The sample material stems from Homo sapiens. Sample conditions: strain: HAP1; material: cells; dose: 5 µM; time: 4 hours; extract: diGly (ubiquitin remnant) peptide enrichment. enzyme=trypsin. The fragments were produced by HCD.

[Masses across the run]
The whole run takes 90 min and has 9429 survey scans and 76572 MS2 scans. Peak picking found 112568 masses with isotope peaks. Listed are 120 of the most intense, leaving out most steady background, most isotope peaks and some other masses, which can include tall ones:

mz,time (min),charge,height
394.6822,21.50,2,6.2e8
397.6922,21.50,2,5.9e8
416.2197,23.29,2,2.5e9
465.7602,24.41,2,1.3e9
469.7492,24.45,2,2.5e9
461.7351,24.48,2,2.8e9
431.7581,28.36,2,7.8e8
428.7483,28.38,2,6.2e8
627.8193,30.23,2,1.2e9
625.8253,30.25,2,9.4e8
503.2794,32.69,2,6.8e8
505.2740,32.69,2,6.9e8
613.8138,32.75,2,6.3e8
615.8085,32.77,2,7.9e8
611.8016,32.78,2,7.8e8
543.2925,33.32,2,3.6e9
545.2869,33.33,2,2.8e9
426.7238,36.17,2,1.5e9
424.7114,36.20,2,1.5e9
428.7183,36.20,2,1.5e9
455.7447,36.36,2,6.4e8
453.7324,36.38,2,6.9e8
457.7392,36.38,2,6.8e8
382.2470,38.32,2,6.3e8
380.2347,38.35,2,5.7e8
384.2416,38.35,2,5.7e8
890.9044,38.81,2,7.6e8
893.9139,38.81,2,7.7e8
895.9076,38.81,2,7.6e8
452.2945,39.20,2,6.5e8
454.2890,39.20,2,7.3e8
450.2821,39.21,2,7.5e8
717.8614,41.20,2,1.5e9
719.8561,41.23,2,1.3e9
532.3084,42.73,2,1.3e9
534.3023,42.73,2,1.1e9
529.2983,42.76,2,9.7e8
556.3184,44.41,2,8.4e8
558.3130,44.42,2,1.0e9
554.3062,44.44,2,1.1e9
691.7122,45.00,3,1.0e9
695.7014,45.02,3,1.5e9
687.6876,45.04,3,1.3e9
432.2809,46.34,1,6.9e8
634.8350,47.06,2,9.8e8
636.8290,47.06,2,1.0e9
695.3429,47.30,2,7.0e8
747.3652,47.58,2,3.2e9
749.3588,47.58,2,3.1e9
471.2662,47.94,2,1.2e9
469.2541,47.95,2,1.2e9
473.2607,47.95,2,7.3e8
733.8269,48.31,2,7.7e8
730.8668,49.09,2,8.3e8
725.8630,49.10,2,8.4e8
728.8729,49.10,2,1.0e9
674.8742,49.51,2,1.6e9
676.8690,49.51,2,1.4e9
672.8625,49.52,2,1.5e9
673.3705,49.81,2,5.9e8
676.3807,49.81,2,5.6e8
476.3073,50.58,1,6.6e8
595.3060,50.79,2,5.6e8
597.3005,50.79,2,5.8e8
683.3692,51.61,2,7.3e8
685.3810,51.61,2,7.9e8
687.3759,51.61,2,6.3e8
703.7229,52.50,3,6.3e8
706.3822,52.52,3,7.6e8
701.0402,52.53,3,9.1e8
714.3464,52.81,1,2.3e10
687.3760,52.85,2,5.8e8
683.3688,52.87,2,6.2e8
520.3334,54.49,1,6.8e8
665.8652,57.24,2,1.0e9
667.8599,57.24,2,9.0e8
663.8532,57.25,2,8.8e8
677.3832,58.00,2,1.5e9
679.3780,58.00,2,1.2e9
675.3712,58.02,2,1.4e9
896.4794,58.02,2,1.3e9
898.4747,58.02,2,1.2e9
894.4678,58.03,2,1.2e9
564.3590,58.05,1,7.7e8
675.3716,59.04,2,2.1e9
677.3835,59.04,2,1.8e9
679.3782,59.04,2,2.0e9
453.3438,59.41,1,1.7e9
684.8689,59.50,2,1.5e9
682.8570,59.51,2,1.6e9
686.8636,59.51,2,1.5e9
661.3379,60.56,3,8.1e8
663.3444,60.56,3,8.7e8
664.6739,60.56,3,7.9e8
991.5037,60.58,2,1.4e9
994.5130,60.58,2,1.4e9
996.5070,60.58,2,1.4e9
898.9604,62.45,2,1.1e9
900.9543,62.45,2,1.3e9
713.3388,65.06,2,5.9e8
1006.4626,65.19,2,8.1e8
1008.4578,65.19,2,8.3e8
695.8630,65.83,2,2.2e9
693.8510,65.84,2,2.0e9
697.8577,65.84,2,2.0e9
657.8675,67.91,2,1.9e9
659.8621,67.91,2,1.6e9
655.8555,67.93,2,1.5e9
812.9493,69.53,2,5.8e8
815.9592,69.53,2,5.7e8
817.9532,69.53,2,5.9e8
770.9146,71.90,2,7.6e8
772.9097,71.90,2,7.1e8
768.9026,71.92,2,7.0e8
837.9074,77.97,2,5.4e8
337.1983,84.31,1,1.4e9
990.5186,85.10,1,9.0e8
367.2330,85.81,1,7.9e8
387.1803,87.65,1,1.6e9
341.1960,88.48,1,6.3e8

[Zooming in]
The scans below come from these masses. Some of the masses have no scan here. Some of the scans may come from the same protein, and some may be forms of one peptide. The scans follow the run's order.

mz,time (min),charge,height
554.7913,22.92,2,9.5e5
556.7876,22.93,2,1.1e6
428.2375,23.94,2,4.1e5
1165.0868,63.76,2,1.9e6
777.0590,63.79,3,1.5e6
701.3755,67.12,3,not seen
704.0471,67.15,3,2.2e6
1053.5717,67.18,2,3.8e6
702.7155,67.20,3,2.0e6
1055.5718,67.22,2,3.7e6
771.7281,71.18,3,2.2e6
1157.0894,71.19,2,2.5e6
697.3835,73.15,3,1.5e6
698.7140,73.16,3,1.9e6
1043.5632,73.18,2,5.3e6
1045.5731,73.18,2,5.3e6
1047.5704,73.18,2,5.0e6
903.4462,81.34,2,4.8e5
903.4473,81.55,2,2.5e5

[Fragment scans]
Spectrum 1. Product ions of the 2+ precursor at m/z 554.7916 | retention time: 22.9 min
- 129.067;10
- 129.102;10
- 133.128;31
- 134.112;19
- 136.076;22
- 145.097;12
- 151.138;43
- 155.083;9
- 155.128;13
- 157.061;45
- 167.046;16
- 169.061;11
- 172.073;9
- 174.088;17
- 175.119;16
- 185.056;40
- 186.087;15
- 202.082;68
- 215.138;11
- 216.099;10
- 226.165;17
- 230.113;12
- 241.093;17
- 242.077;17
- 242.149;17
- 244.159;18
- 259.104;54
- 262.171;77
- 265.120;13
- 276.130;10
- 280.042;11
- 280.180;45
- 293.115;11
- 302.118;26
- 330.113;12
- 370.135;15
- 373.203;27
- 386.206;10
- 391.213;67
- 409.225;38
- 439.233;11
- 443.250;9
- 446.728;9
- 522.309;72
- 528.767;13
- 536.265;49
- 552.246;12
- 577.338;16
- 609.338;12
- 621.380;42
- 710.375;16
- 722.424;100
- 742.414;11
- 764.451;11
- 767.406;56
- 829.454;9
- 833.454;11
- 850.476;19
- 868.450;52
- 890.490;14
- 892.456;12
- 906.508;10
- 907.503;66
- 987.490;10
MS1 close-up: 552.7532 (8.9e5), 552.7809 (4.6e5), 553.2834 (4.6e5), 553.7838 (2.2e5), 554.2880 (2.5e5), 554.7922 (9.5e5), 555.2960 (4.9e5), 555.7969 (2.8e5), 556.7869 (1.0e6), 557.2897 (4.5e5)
Hits:
1. SNGQTVIEEK[Label:2H(4)] - 0.99
Source protein: Isoform 1 of Rho guanine nucleotide exchange factor 7 (ARHGEF7, Q14155-1) (or a close relative)
Annotated peaks: y1-H2O at 133.128, y1-NH3 at 134.112, y1 at 151.138, int NG at 172.073, a2 at 174.088, b2-NH3 at 185.056, int GQ at 186.087, b2 at 202.082, int QT at 230.113, b3-H2O at 241.093, b3-NH3 at 242.077, b3 at 259.104, y2-H2O at 262.171, y2 at 280.180, b4-NH3 at 370.135, int GQTV at 386.206, y3-H2O at 391.213, y3 at 409.225, int TVIE at 443.250, y4 at 522.309, y5 at 621.380, y6 at 722.424, y7-NH3 at 833.454, y7 at 850.476, y8 at 907.503

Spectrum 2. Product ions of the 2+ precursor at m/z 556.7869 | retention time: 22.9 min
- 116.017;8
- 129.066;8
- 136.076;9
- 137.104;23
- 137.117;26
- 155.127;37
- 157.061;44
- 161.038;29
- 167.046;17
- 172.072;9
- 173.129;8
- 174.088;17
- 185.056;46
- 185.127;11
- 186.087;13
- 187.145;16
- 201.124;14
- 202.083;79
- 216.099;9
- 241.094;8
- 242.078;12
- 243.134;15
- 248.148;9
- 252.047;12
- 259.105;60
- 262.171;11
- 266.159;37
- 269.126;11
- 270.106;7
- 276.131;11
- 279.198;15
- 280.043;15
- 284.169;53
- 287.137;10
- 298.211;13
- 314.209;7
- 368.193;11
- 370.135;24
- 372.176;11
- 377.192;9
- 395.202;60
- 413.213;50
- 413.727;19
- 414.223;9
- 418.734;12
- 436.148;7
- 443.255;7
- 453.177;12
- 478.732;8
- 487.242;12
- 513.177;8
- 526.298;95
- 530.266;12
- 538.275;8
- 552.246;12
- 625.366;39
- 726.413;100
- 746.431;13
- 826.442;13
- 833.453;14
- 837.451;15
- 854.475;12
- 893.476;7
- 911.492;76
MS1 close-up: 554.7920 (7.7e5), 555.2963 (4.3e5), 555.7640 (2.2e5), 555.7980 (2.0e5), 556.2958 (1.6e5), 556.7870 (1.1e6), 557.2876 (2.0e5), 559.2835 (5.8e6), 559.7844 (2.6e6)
Relative to scan 1, this peptide measures about 3.99 Da heavier. The peaks in common include that scan's b2 and b3. Shifted by that mass: that scan's y1 to 155.127, y2 to 284.169, y3 to 413.213, y4 to 526.298, y5 to 625.366.
Hits:
1. SNGQTVIEEK[Label:13C(6)15N(2)] - 0.99
Source protein: Isoform 1 of Rho guanine nucleotide exchange factor 7 (ARHGEF7, Q14155-1) (or a close relative)
Annotated peaks: y1-H2O at 137.117, y1 at 155.127, int NG at 172.072, int TV-CO at 173.129, a2 at 174.088, b2-NH3 at 185.056, int GQ at 186.087, int TV at 201.124, b2 at 202.083, b3-H2O at 241.094, b3-NH3 at 242.078, int IE at 243.134, b3 at 259.105, y2-H2O at 266.159, int GQT-H2O at 269.126, y2 at 284.169, int GQT at 287.137, int TVI at 314.209, b4-NH3 at 370.135, int IEE at 372.176, y3-H2O at 395.202, y3 at 413.213, y7-H2O²⁺ at 418.734, y4 at 526.298, y5 at 625.366, y6 at 726.413, y7-NH3 at 837.451, y7 at 854.475, y8-H2O at 893.476, y8 at 911.492

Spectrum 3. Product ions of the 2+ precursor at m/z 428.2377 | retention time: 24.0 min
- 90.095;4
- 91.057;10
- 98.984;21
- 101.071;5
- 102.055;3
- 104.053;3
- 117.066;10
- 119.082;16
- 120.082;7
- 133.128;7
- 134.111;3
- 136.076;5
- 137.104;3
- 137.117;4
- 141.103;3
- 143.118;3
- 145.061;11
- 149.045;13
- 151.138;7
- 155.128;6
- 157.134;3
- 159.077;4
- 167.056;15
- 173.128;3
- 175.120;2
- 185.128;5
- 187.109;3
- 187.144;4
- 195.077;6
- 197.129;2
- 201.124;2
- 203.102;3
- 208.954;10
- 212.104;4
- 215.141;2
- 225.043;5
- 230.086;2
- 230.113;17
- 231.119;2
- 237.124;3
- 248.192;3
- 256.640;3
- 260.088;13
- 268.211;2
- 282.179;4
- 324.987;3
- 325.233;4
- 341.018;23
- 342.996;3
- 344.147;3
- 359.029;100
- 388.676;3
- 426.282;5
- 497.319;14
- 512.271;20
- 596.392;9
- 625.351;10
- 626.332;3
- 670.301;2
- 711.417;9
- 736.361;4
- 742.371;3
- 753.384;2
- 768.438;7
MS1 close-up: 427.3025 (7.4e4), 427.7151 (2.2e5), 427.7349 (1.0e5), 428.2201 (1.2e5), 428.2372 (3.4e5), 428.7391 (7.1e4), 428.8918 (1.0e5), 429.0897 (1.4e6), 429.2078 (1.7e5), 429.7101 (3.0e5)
Hits:
1. SGDVATGLK[Label:13C(6)15N(2)] - 0.99
Source protein: Tetratricopeptide repeat protein 27 (TTC27, Q6P3X3)
Annotated peaks: a2 at 117.066, y1-H2O at 137.117, b2 at 145.061, y1 at 155.128, b3 at 260.088, y2 at 268.211, y3 at 325.233, y4 at 426.282, y5 at 497.319, y6 at 596.392, y7 at 711.417, y8 at 768.438

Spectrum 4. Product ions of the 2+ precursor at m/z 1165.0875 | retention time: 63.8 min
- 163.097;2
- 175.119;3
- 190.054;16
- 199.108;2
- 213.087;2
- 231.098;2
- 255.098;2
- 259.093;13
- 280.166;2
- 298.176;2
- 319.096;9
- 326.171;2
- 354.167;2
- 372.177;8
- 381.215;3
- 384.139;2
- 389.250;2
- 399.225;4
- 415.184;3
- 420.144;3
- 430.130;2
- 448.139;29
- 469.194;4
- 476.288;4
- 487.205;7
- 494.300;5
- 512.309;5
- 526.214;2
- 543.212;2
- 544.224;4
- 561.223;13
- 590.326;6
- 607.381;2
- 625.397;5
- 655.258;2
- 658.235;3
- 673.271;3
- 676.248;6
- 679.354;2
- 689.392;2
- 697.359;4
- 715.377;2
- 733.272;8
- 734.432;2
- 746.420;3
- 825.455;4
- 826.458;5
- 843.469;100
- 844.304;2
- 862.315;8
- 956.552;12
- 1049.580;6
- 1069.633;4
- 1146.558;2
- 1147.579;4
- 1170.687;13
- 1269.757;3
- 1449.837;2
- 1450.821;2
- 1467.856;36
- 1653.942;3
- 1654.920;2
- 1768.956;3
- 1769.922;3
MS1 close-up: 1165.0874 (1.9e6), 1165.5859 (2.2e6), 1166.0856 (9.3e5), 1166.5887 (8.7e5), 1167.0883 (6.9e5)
Hits:
1. [Acetyl]-M[Oxidation]EELDGEPTVTLIPGVNSK[GG]K - 0.99
Source protein: Nuclear pore complex protein Nup85 (NUP85, Q9BW27)
Annotated peaks: b1 at 190.054, int PT at 199.108, int EE-CO at 231.098, b2-CH4SO at 255.098, int EE at 259.093, int PTV-H2O at 280.166, int PTV at 298.176, b2 at 319.096, int EEL-H2O at 354.167, int EEL at 372.177, b3-CH4SO at 384.139, y2 at 389.250, int PTVT at 399.225, int ELDG at 415.184, a3 at 420.144, b3-H2O at 430.130, b3 at 448.139, y3 at 476.288, int EELD at 487.205, int PTVTL at 512.309, b4-H2O at 543.212, b4 at 561.223, y4 at 590.326, int PTVTLI at 625.397, b5-H2O at 658.235, b5 at 676.248, y5 at 689.392, int PGVNSK[GG] at 697.359, b6 at 733.272, y13²⁺ at 734.432, y6 at 746.420, y7-H2O at 825.455, y7 at 843.469, b7-H2O at 844.304, b7 at 862.315, y8 at 956.552, y9 at 1069.633, y10 at 1170.687, y11 at 1269.757, y13-H2O at 1449.837, y13-NH3 at 1450.821, y13 at 1467.856, y16 at 1768.956

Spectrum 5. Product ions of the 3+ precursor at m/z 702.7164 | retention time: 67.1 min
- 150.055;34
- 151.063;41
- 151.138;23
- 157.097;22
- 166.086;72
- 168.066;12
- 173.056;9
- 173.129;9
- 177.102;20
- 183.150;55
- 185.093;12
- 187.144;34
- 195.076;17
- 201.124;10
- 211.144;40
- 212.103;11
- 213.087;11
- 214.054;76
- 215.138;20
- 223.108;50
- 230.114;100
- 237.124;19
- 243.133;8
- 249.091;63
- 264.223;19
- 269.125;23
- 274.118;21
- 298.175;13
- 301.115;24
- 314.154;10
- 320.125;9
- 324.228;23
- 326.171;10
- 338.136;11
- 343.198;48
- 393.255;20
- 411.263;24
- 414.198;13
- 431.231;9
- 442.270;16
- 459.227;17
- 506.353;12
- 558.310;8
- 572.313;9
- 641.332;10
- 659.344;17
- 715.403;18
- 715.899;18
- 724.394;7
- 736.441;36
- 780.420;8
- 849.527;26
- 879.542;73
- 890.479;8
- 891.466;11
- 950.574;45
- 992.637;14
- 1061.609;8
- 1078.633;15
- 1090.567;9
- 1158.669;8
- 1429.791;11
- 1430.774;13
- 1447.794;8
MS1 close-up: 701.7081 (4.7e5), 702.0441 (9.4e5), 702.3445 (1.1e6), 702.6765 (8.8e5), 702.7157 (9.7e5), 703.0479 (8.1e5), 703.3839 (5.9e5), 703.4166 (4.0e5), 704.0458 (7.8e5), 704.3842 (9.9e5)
Hits:
1. TM[Oxidation]PILSPGNTQTLTELELK[Label:2H(4)] - 0.99
Source protein: Nuclear pore complex protein Nup85 (NUP85, Q9BW27)
Annotated peaks: y1 at 151.138, b2-CH4SO at 185.093, b2 at 249.091, y2 at 264.223, int PGN at 269.125, int LSP at 298.175, int PIL at 324.228, int QTL at 343.198, int PILS at 411.263, a4 at 431.231, b4 at 459.227, y4 at 506.353, b5 at 572.313, b6-H2O at 641.332, b6 at 659.344, y13-H2O²⁺ at 715.403, y13-H2O²⁺ isotope at 715.899, y6 at 736.441, y7 at 849.527, y8 at 950.574, y9-NH3 at 1061.609, y9 at 1078.633, y13-H2O at 1429.791, y13-NH3 at 1430.774, y13 at 1447.794

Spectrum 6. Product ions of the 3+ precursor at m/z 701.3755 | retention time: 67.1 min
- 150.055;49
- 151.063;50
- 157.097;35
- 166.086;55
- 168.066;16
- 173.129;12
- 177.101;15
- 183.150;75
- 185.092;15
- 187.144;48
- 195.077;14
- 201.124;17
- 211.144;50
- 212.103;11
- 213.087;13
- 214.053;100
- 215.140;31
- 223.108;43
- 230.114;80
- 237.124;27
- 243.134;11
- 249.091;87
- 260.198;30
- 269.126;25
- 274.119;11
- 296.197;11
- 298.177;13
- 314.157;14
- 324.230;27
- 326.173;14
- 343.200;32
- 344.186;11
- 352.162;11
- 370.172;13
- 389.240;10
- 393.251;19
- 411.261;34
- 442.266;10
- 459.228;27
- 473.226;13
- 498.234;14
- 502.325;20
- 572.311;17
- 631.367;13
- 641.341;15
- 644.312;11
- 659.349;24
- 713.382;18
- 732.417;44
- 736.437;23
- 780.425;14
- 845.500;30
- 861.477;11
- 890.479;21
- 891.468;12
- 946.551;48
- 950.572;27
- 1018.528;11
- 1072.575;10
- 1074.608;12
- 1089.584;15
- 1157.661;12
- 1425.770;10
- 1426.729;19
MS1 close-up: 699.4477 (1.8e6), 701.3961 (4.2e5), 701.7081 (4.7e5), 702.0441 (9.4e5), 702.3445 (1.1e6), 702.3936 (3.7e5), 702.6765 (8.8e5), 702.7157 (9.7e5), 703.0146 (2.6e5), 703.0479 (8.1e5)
Relative to scan 5, this peptide measures about 4.02 Da lighter. The peaks in common include scan 5's b2, b4, b5 and b6. Shifted by that mass: that scan's y2 to 260.198, y4 to 502.325, y6 to 732.417, y7 to 845.500, y8 to 946.551.
Hits:
1. TM[Oxidation]PILSPGNTQTLTELELK - 0.99
Source protein: Nuclear pore complex protein Nup85 (NUP85, Q9BW27)
Annotated peaks: b2-CH4SO at 185.092, b2 at 249.091, y2 at 260.198, int PGN at 269.126, int LSP at 298.177, int PIL at 324.230, int QTL at 343.200, int PGNT at 370.172, y3 at 389.240, int PILS at 411.261, b4 at 459.228, int TELE at 473.226, int PGNTQ at 498.234, y4 at 502.325, b5 at 572.311, y5 at 631.367, b6-H2O at 641.341, b6 at 659.349, y13-H2O²⁺ at 713.382, y6 at 732.417, y7 at 845.500, y8 at 946.551, y9 at 1074.608, y13-H2O at 1425.770

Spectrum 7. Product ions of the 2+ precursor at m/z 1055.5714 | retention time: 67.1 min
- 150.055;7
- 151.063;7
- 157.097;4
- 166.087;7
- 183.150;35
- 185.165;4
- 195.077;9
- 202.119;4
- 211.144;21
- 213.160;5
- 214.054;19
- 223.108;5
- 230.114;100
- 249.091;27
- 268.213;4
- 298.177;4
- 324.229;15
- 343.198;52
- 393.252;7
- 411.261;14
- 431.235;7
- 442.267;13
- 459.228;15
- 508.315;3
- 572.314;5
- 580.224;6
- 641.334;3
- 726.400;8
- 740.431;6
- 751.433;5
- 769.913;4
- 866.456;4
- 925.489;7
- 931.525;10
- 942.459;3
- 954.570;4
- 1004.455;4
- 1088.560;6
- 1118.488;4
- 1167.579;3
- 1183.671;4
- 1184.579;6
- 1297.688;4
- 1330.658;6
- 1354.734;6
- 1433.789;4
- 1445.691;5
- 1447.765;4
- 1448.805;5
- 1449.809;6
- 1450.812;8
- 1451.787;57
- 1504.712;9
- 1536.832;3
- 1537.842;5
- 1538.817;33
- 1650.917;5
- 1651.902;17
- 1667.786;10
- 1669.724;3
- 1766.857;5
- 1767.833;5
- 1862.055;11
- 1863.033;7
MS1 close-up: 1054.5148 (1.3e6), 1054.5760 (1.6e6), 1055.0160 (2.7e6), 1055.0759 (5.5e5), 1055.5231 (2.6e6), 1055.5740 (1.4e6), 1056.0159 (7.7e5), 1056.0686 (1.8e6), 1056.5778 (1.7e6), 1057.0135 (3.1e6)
Compared with scan 6, this peptide measures about 8.02 Da heavier. Recurring here: that scan's b2, b4 and b5. Shifted by that mass: that scan's y2 to 268.213, y6 to 740.431, y8 to 954.570.
Hits:
1. TM[Oxidation]PILSPGNTQTLTELELK[Label:13C(6)15N(2)] - 0.99
Source protein: Nuclear pore complex protein Nup85 (NUP85, Q9BW27)
Annotated peaks: b2 at 249.091, y2 at 268.213, int LSP at 298.177, int PIL at 324.229, int QTL at 343.198, int PILS at 411.261, a4 at 431.235, b4 at 459.228, b5-CH4SO at 508.315, b5 at 572.314, b6-H2O at 641.334, y13²⁺ at 726.400, y6 at 740.431, y14²⁺ at 769.913, y17²⁺ at 931.525, y8 at 954.570, y10 at 1183.671, y12 at 1354.734, y13-H2O at 1433.789, y13 at 1451.787, y14 at 1538.817, y15 at 1651.902, y17 at 1862.055

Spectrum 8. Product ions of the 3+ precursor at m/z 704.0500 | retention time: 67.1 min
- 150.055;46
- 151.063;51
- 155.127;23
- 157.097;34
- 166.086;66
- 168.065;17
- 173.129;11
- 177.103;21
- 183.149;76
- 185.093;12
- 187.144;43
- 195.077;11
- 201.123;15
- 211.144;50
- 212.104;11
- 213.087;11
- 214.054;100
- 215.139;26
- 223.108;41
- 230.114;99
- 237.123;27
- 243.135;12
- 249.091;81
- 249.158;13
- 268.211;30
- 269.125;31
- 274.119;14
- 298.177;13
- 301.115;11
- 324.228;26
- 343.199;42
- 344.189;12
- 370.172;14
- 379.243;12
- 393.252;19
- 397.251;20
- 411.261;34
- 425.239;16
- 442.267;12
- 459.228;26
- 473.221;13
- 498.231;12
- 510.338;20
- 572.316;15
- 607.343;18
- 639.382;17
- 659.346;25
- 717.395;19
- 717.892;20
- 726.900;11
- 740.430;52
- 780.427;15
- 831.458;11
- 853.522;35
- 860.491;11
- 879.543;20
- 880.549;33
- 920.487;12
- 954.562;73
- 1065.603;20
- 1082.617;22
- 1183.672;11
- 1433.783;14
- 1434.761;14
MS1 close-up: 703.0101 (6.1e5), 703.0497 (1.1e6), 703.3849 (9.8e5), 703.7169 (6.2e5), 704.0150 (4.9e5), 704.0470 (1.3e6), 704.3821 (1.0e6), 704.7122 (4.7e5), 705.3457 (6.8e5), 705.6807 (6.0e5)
The same neutral mass as scan 7, in a different charge state and at about the same time. Recurring here: that scan's b2, b4, b5, y2, y6, y8 and y10.
Hits:
1. TM[Oxidation]PILSPGNTQTLTELELK[Label:13C(6)15N(2)] - 0.99
Source protein: Nuclear pore complex protein Nup85 (NUP85, Q9BW27)
Annotated peaks: y1 at 155.127, b2-CH4SO at 185.093, b2 at 249.091, y2 at 268.211, int PGN at 269.125, int LSP at 298.177, int PIL at 324.228, int QTL at 343.199, int PGNT at 370.172, y3-H2O at 379.243, y3 at 397.251, int PILS at 411.261, b4 at 459.228, int PGNTQ at 498.231, y4 at 510.338, b5 at 572.316, y5 at 639.382, b6 at 659.346, y13-H2O²⁺ at 717.395, y13-NH3²⁺ at 717.892, y6 at 740.430, y7 at 853.522, y8 at 954.562, y9-NH3 at 1065.603, y9 at 1082.617, y10 at 1183.672, y13-H2O at 1433.783, y13-NH3 at 1434.761

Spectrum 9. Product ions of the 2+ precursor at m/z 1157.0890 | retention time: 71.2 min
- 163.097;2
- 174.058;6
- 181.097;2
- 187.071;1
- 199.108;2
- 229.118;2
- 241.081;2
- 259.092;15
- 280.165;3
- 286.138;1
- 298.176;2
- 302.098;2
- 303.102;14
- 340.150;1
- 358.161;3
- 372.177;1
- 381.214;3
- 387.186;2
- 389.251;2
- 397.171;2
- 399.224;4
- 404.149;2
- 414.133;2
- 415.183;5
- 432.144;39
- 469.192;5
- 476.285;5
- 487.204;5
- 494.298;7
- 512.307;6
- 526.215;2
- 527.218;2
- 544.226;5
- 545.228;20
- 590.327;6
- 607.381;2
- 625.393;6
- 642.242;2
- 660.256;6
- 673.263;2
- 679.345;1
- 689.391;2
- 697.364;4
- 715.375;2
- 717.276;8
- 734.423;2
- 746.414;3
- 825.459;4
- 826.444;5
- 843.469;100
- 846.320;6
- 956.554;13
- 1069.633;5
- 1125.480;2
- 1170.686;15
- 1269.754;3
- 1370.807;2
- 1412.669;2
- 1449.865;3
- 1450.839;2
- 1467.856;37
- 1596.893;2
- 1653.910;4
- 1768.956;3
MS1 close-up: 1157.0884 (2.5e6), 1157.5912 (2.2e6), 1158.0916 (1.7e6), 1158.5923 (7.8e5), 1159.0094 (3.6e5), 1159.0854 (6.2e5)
Against scan 4, this peptide measures about 16.00 Da lighter. Shared peaks include that scan's y6, y7, y8, y9, y10, y11, y13 and y16. Moved by the same mass: scan 4's b1 to 174.058, b2 to 303.102, b3 to 432.144, b4 to 545.228, b5 to 660.256.
Hits:
1. [Acetyl]-MEELDGEPTVTLIPGVNSK[GG]K - 0.99
Source protein: Nuclear pore complex protein Nup85 (NUP85, Q9BW27)
Annotated peaks: b1 at 174.058, int PT-H2O at 181.097, int GE at 187.071, int PT at 199.108, int LD at 229.118, int EE-H2O at 241.081, int EE at 259.092, int PTV-H2O at 280.165, int LDG at 286.138, int PTV at 298.176, int DGE at 302.098, b2 at 303.102, int ELD-H2O at 340.150, int ELD at 358.161, int EEL at 372.177, y2 at 389.251, int PTVT at 399.224, a3 at 404.149, b3-H2O at 414.133, int ELDG at 415.183, b3 at 432.144, y3 at 476.285, int EELD at 487.204, int PTVTL at 512.307, b4-H2O at 527.218, b4 at 545.228, y4 at 590.327, int PTVTLI at 625.393, b5-H2O at 642.242, b5 at 660.256, y5 at 689.391, int PGVNSK[GG] at 697.364, b6 at 717.276, y6 at 746.414, y7-H2O at 825.459, y7-NH3 at 826.444, y7 at 843.469, b7 at 846.320, y8 at 956.554, y9 at 1069.633, b10-H2O at 1125.480, y10 at 1170.686, y11 at 1269.754, y12 at 1370.807, y13-NH3 at 1450.839, y13 at 1467.856, y14 at 1596.893, y15 at 1653.910, y16 at 1768.956

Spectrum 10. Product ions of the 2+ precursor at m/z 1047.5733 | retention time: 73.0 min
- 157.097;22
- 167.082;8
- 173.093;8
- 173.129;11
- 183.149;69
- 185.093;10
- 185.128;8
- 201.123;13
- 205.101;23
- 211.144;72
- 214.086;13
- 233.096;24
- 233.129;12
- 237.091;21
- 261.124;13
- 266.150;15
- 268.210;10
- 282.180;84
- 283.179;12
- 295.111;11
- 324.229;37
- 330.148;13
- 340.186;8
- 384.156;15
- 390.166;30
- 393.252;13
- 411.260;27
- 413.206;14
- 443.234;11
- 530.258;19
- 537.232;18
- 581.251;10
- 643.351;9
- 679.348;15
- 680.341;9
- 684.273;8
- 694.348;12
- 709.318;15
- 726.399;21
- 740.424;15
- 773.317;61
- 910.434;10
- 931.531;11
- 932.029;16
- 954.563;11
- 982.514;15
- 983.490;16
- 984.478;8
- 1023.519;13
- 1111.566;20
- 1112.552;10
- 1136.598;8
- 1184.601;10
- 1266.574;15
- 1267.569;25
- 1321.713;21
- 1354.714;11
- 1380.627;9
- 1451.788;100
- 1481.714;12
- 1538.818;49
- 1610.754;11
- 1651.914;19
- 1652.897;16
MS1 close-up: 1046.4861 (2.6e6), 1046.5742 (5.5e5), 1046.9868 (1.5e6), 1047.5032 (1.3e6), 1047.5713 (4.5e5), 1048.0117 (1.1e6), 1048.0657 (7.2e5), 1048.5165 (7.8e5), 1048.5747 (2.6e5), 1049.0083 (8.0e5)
Relative to scan 8, this peptide measures about 16.00 Da lighter. Recurring here: scan 8's y2, y6 and y8. Moved by the same mass: scan 8's b2 to 233.096, b4 to 443.234, b6 to 643.351.
Hits:
1. TMPILSPGNTQTLTELELK[Label:13C(6)15N(2)] - 0.85
2. something unlisted - 0.15
Source protein: Nuclear pore complex protein Nup85 (NUP85, Q9BW27)
Annotated peaks: a2 at 205.101, b2 at 233.096, y2 at 268.210, int PIL at 324.229, b3 at 330.148, int PILS at 411.260, b4 at 443.234, b6 at 643.351, y13²⁺ at 726.399, y6 at 740.424, y17²⁺ at 931.531, y17²⁺ isotope at 932.029, y8 at 954.563, b13 at 1354.714, y13 at 1451.788, y14 at 1538.818, y15 at 1651.914

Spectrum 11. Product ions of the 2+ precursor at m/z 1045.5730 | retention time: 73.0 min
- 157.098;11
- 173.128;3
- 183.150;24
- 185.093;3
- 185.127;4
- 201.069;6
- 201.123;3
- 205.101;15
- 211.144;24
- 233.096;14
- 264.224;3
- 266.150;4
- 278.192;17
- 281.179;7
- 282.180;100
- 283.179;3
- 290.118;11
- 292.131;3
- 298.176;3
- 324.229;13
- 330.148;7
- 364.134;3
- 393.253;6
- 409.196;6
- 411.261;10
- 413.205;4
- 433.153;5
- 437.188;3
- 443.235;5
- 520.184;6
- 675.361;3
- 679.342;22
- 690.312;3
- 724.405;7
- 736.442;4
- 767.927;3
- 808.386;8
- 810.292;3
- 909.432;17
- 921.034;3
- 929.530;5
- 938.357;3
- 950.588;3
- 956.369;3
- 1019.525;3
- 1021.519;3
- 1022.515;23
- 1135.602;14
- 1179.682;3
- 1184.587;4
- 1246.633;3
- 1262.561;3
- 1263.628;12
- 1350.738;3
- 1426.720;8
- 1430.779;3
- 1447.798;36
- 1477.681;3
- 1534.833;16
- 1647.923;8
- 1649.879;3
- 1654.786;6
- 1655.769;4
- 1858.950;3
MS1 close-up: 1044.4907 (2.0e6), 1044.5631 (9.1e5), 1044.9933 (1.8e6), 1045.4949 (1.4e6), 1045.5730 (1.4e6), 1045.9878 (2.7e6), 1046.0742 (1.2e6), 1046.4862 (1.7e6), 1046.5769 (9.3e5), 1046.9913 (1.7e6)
Relative to scan 5, this peptide measures about 16.00 Da lighter. The peaks in common include scan 5's y2, y6, y8 and y13. Moved by the same mass: scan 5's b2 to 233.096, b4 to 443.235.
Hits:
1. TMPILSPGNTQTLTELELK[Label:2H(4)] - 0.99
Source protein: Nuclear pore complex protein Nup85 (NUP85, Q9BW27)
Annotated peaks: a2 at 205.101, b2 at 233.096, y2 at 264.224, int LSP at 298.176, int PIL at 324.229, b3 at 330.148, int PILS at 411.261, b4 at 443.235, y13²⁺ at 724.405, y6 at 736.442, y14²⁺ at 767.927, y17²⁺ at 929.530, y8 at 950.588, y10 at 1179.682, y12 at 1350.738, y13-NH3 at 1430.779, y13 at 1447.798, y14 at 1534.833, y15 at 1647.923

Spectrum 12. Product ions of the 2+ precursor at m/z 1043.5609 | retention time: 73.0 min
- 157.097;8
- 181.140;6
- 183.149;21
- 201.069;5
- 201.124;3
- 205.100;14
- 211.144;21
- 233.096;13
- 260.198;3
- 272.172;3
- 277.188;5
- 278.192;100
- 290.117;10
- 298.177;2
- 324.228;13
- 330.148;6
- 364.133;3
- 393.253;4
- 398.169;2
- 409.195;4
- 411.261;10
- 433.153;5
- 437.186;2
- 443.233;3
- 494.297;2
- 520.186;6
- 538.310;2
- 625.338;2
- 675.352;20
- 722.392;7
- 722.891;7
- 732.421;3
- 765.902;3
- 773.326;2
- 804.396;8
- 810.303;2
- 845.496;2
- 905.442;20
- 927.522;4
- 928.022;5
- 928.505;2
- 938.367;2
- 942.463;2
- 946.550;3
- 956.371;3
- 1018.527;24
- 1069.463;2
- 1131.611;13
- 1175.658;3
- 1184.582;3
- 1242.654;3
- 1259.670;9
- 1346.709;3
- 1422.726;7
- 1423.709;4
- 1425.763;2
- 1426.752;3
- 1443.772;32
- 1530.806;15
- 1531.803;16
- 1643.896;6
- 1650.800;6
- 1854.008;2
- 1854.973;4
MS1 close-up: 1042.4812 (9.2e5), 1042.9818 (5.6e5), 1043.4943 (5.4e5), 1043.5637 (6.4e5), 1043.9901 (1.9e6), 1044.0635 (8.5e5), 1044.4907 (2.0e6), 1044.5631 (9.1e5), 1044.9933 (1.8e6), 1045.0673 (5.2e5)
Relative to scan 11, the neutral mass is about 4.02 Da lighter. The peaks in common include scan 11's b2, b3 and b4. Shifted by that mass: scan 11's y2 to 260.198, y6 to 732.421, y8 to 946.550, y10 to 1175.658, y12 to 1346.709.
Hits:
1. TMPILSPGNTQTLTELELK - 0.99
Source protein: Nuclear pore complex protein Nup85 (NUP85, Q9BW27)
Annotated peaks: a2 at 205.100, b2 at 233.096, y2 at 260.198, int LSP at 298.177, int PIL at 324.228, b3 at 330.148, int PILS at 411.261, b4 at 443.233, b5-H2O at 538.310, b6-H2O at 625.338, y13²⁺ at 722.392, y13²⁺ isotope at 722.891, y6 at 732.421, y14²⁺ at 765.902, y7 at 845.496, y17²⁺ at 927.522, y17²⁺ isotope at 928.022, y8 at 946.550, y10 at 1175.658, y12 at 1346.709, y13-H2O at 1425.763, y13-NH3 at 1426.752, y13 at 1443.772, y14 at 1530.806, y14 isotope at 1531.803, y15 at 1643.896, y17 at 1854.008

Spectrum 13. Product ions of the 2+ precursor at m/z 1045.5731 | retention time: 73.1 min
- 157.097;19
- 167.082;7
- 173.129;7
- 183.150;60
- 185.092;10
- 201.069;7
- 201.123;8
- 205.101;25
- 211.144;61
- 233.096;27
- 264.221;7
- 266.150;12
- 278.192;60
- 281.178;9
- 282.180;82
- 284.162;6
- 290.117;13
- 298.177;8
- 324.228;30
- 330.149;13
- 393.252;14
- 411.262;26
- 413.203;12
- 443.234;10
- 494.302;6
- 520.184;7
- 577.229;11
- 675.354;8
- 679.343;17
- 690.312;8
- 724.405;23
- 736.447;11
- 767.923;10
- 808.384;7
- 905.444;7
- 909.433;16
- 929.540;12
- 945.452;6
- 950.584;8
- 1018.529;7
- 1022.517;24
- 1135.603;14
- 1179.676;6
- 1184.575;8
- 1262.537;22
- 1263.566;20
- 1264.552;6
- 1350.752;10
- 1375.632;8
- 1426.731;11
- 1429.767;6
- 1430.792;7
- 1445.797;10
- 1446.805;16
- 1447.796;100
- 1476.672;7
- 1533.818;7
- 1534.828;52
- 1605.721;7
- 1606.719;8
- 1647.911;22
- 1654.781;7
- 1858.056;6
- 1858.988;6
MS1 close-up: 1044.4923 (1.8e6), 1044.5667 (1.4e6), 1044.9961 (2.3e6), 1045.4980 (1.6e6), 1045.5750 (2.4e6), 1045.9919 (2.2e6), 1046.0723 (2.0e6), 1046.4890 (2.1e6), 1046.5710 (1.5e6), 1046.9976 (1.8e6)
The same precursor as scan 11 and at about the same time. The peaks in common include scan 11's y10, y12, y13, y13²⁺, y14, y14²⁺, y15 and y17²⁺.
Hits:
1. TMPILSPGNTQTLTELELK[Label:2H(4)] - 0.99
Source protein: Nuclear pore complex protein Nup85 (NUP85, Q9BW27)
Annotated peaks: a2 at 205.101, b2 at 233.096, y2 at 264.221, int LSP at 298.177, int PIL at 324.228, b3 at 330.149, int PILS at 411.262, b4 at 443.234, y13²⁺ at 724.405, y6 at 736.447, y14²⁺ at 767.923, y17²⁺ at 929.540, y8 at 950.584, y10 at 1179.676, y12 at 1350.752, y13-H2O at 1429.767, y13-NH3 at 1430.792, y13 at 1447.796, y14 at 1534.828, y15 at 1647.911, y17 at 1858.056

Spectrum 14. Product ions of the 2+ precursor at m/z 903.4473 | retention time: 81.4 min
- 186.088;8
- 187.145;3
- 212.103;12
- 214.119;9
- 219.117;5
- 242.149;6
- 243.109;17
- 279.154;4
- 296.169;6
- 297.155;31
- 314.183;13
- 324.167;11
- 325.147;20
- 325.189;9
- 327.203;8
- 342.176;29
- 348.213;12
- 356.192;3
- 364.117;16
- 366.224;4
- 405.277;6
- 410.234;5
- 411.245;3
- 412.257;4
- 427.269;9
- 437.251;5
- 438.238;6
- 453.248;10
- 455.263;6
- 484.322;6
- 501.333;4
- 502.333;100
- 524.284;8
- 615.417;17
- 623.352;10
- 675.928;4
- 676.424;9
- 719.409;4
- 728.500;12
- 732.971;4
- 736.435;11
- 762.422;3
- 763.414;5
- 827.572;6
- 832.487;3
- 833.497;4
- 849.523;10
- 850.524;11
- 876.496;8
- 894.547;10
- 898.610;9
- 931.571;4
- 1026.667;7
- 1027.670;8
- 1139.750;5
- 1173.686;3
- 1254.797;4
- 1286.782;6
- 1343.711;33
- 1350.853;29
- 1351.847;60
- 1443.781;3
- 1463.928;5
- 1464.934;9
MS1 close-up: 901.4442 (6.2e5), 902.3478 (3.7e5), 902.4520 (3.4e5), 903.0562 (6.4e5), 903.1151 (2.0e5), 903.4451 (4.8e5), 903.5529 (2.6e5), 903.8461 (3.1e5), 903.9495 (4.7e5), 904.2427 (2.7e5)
Hits: no confident match

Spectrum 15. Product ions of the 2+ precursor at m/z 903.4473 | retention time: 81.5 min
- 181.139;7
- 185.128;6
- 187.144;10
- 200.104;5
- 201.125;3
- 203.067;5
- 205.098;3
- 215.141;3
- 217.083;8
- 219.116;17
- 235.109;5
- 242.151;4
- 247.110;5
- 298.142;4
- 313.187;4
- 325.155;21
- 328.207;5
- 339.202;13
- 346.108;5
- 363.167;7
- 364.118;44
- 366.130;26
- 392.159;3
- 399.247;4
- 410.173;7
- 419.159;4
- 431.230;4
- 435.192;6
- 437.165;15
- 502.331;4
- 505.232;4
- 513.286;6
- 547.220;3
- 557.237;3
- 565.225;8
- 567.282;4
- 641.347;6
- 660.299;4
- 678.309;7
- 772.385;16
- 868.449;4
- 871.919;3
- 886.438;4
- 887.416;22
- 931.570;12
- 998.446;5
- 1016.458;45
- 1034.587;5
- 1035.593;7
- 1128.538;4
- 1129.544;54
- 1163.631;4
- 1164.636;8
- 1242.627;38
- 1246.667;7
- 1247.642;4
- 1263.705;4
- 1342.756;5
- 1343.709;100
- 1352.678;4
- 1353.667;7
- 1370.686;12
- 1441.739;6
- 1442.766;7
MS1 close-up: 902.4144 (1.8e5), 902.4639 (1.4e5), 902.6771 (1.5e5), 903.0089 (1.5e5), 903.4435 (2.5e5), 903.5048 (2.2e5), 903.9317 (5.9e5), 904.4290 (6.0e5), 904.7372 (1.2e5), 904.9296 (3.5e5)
Hits:
1. SEM[+15.9949]VPSC[+125.0477]PFIYIIR[+10.0083] - 0.55
2. something unlisted - 0.45
Source protein: Nuclear pore complex protein Nup85 (NUP85, Q9BW27), if the peptide is right
Annotated peaks: y1 at 185.128, b2 at 217.083, b3-H2O at 346.108, b3 at 364.118, y7 at 931.570, y9 at 1246.667, y10 at 1343.709, y11 at 1442.766

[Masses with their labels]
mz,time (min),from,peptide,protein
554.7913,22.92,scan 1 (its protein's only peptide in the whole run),SNGQTVIEEK[Label:2H(4)],ARHGEF7 (or a close relative) (rests on one peptide)
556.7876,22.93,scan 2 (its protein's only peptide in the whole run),SNGQTVIEEK[Label:13C(6)15N(2)],ARHGEF7 (or a close relative) (rests on one peptide)
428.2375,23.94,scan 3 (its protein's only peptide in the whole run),SGDVATGLK[Label:13C(6)15N(2)],TTC27 (rests on one peptide)
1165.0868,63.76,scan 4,[Acetyl]-M[Oxidation]EELDGEPTVTLIPGVNSK[GG]K,NUP85
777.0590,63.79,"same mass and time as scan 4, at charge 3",[Acetyl]-M[Oxidation]EELDGEPTVTLIPGVNSK[GG]K,NUP85
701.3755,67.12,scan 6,TM[Oxidation]PILSPGNTQTLTELELK,NUP85
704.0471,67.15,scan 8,TM[Oxidation]PILSPGNTQTLTELELK[Label:13C(6)15N(2)],NUP85
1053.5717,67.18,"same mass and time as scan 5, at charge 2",TM[Oxidation]PILSPGNTQTLTELELK[Label:2H(4)],NUP85
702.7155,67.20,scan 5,TM[Oxidation]PILSPGNTQTLTELELK[Label:2H(4)],NUP85
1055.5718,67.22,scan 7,TM[Oxidation]PILSPGNTQTLTELELK[Label:13C(6)15N(2)],NUP85
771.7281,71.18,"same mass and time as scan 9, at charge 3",[Acetyl]-MEELDGEPTVTLIPGVNSK[GG]K,NUP85
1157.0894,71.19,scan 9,[Acetyl]-MEELDGEPTVTLIPGVNSK[GG]K,NUP85
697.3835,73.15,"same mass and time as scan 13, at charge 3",TMPILSPGNTQTLTELELK[Label:2H(4)],NUP85
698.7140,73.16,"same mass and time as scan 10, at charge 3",TMPILSPGNTQTLTELELK[Label:13C(6)15N(2)],NUP85
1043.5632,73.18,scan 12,TMPILSPGNTQTLTELELK,NUP85
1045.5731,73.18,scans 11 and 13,TMPILSPGNTQTLTELELK[Label:2H(4)],NUP85
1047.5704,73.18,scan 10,TMPILSPGNTQTLTELELK[Label:13C(6)15N(2)],NUP85
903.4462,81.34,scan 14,unknown,-
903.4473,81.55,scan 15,SEM[+15.9949]VPSC[+125.0477]PFIYIIR[+10.0083] (uncertain),"NUP85, if the peptide is right"

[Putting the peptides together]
- Scans 4, 5, 6, 7, 8, 9, 10, 11, 12 and 13: 2 peptides of Nuclear pore complex protein Nup85 (NUP85, Q9BW27). These scans cover residues 1-20 and 239-257 of its 656 residues. Scan 15 may belong here too.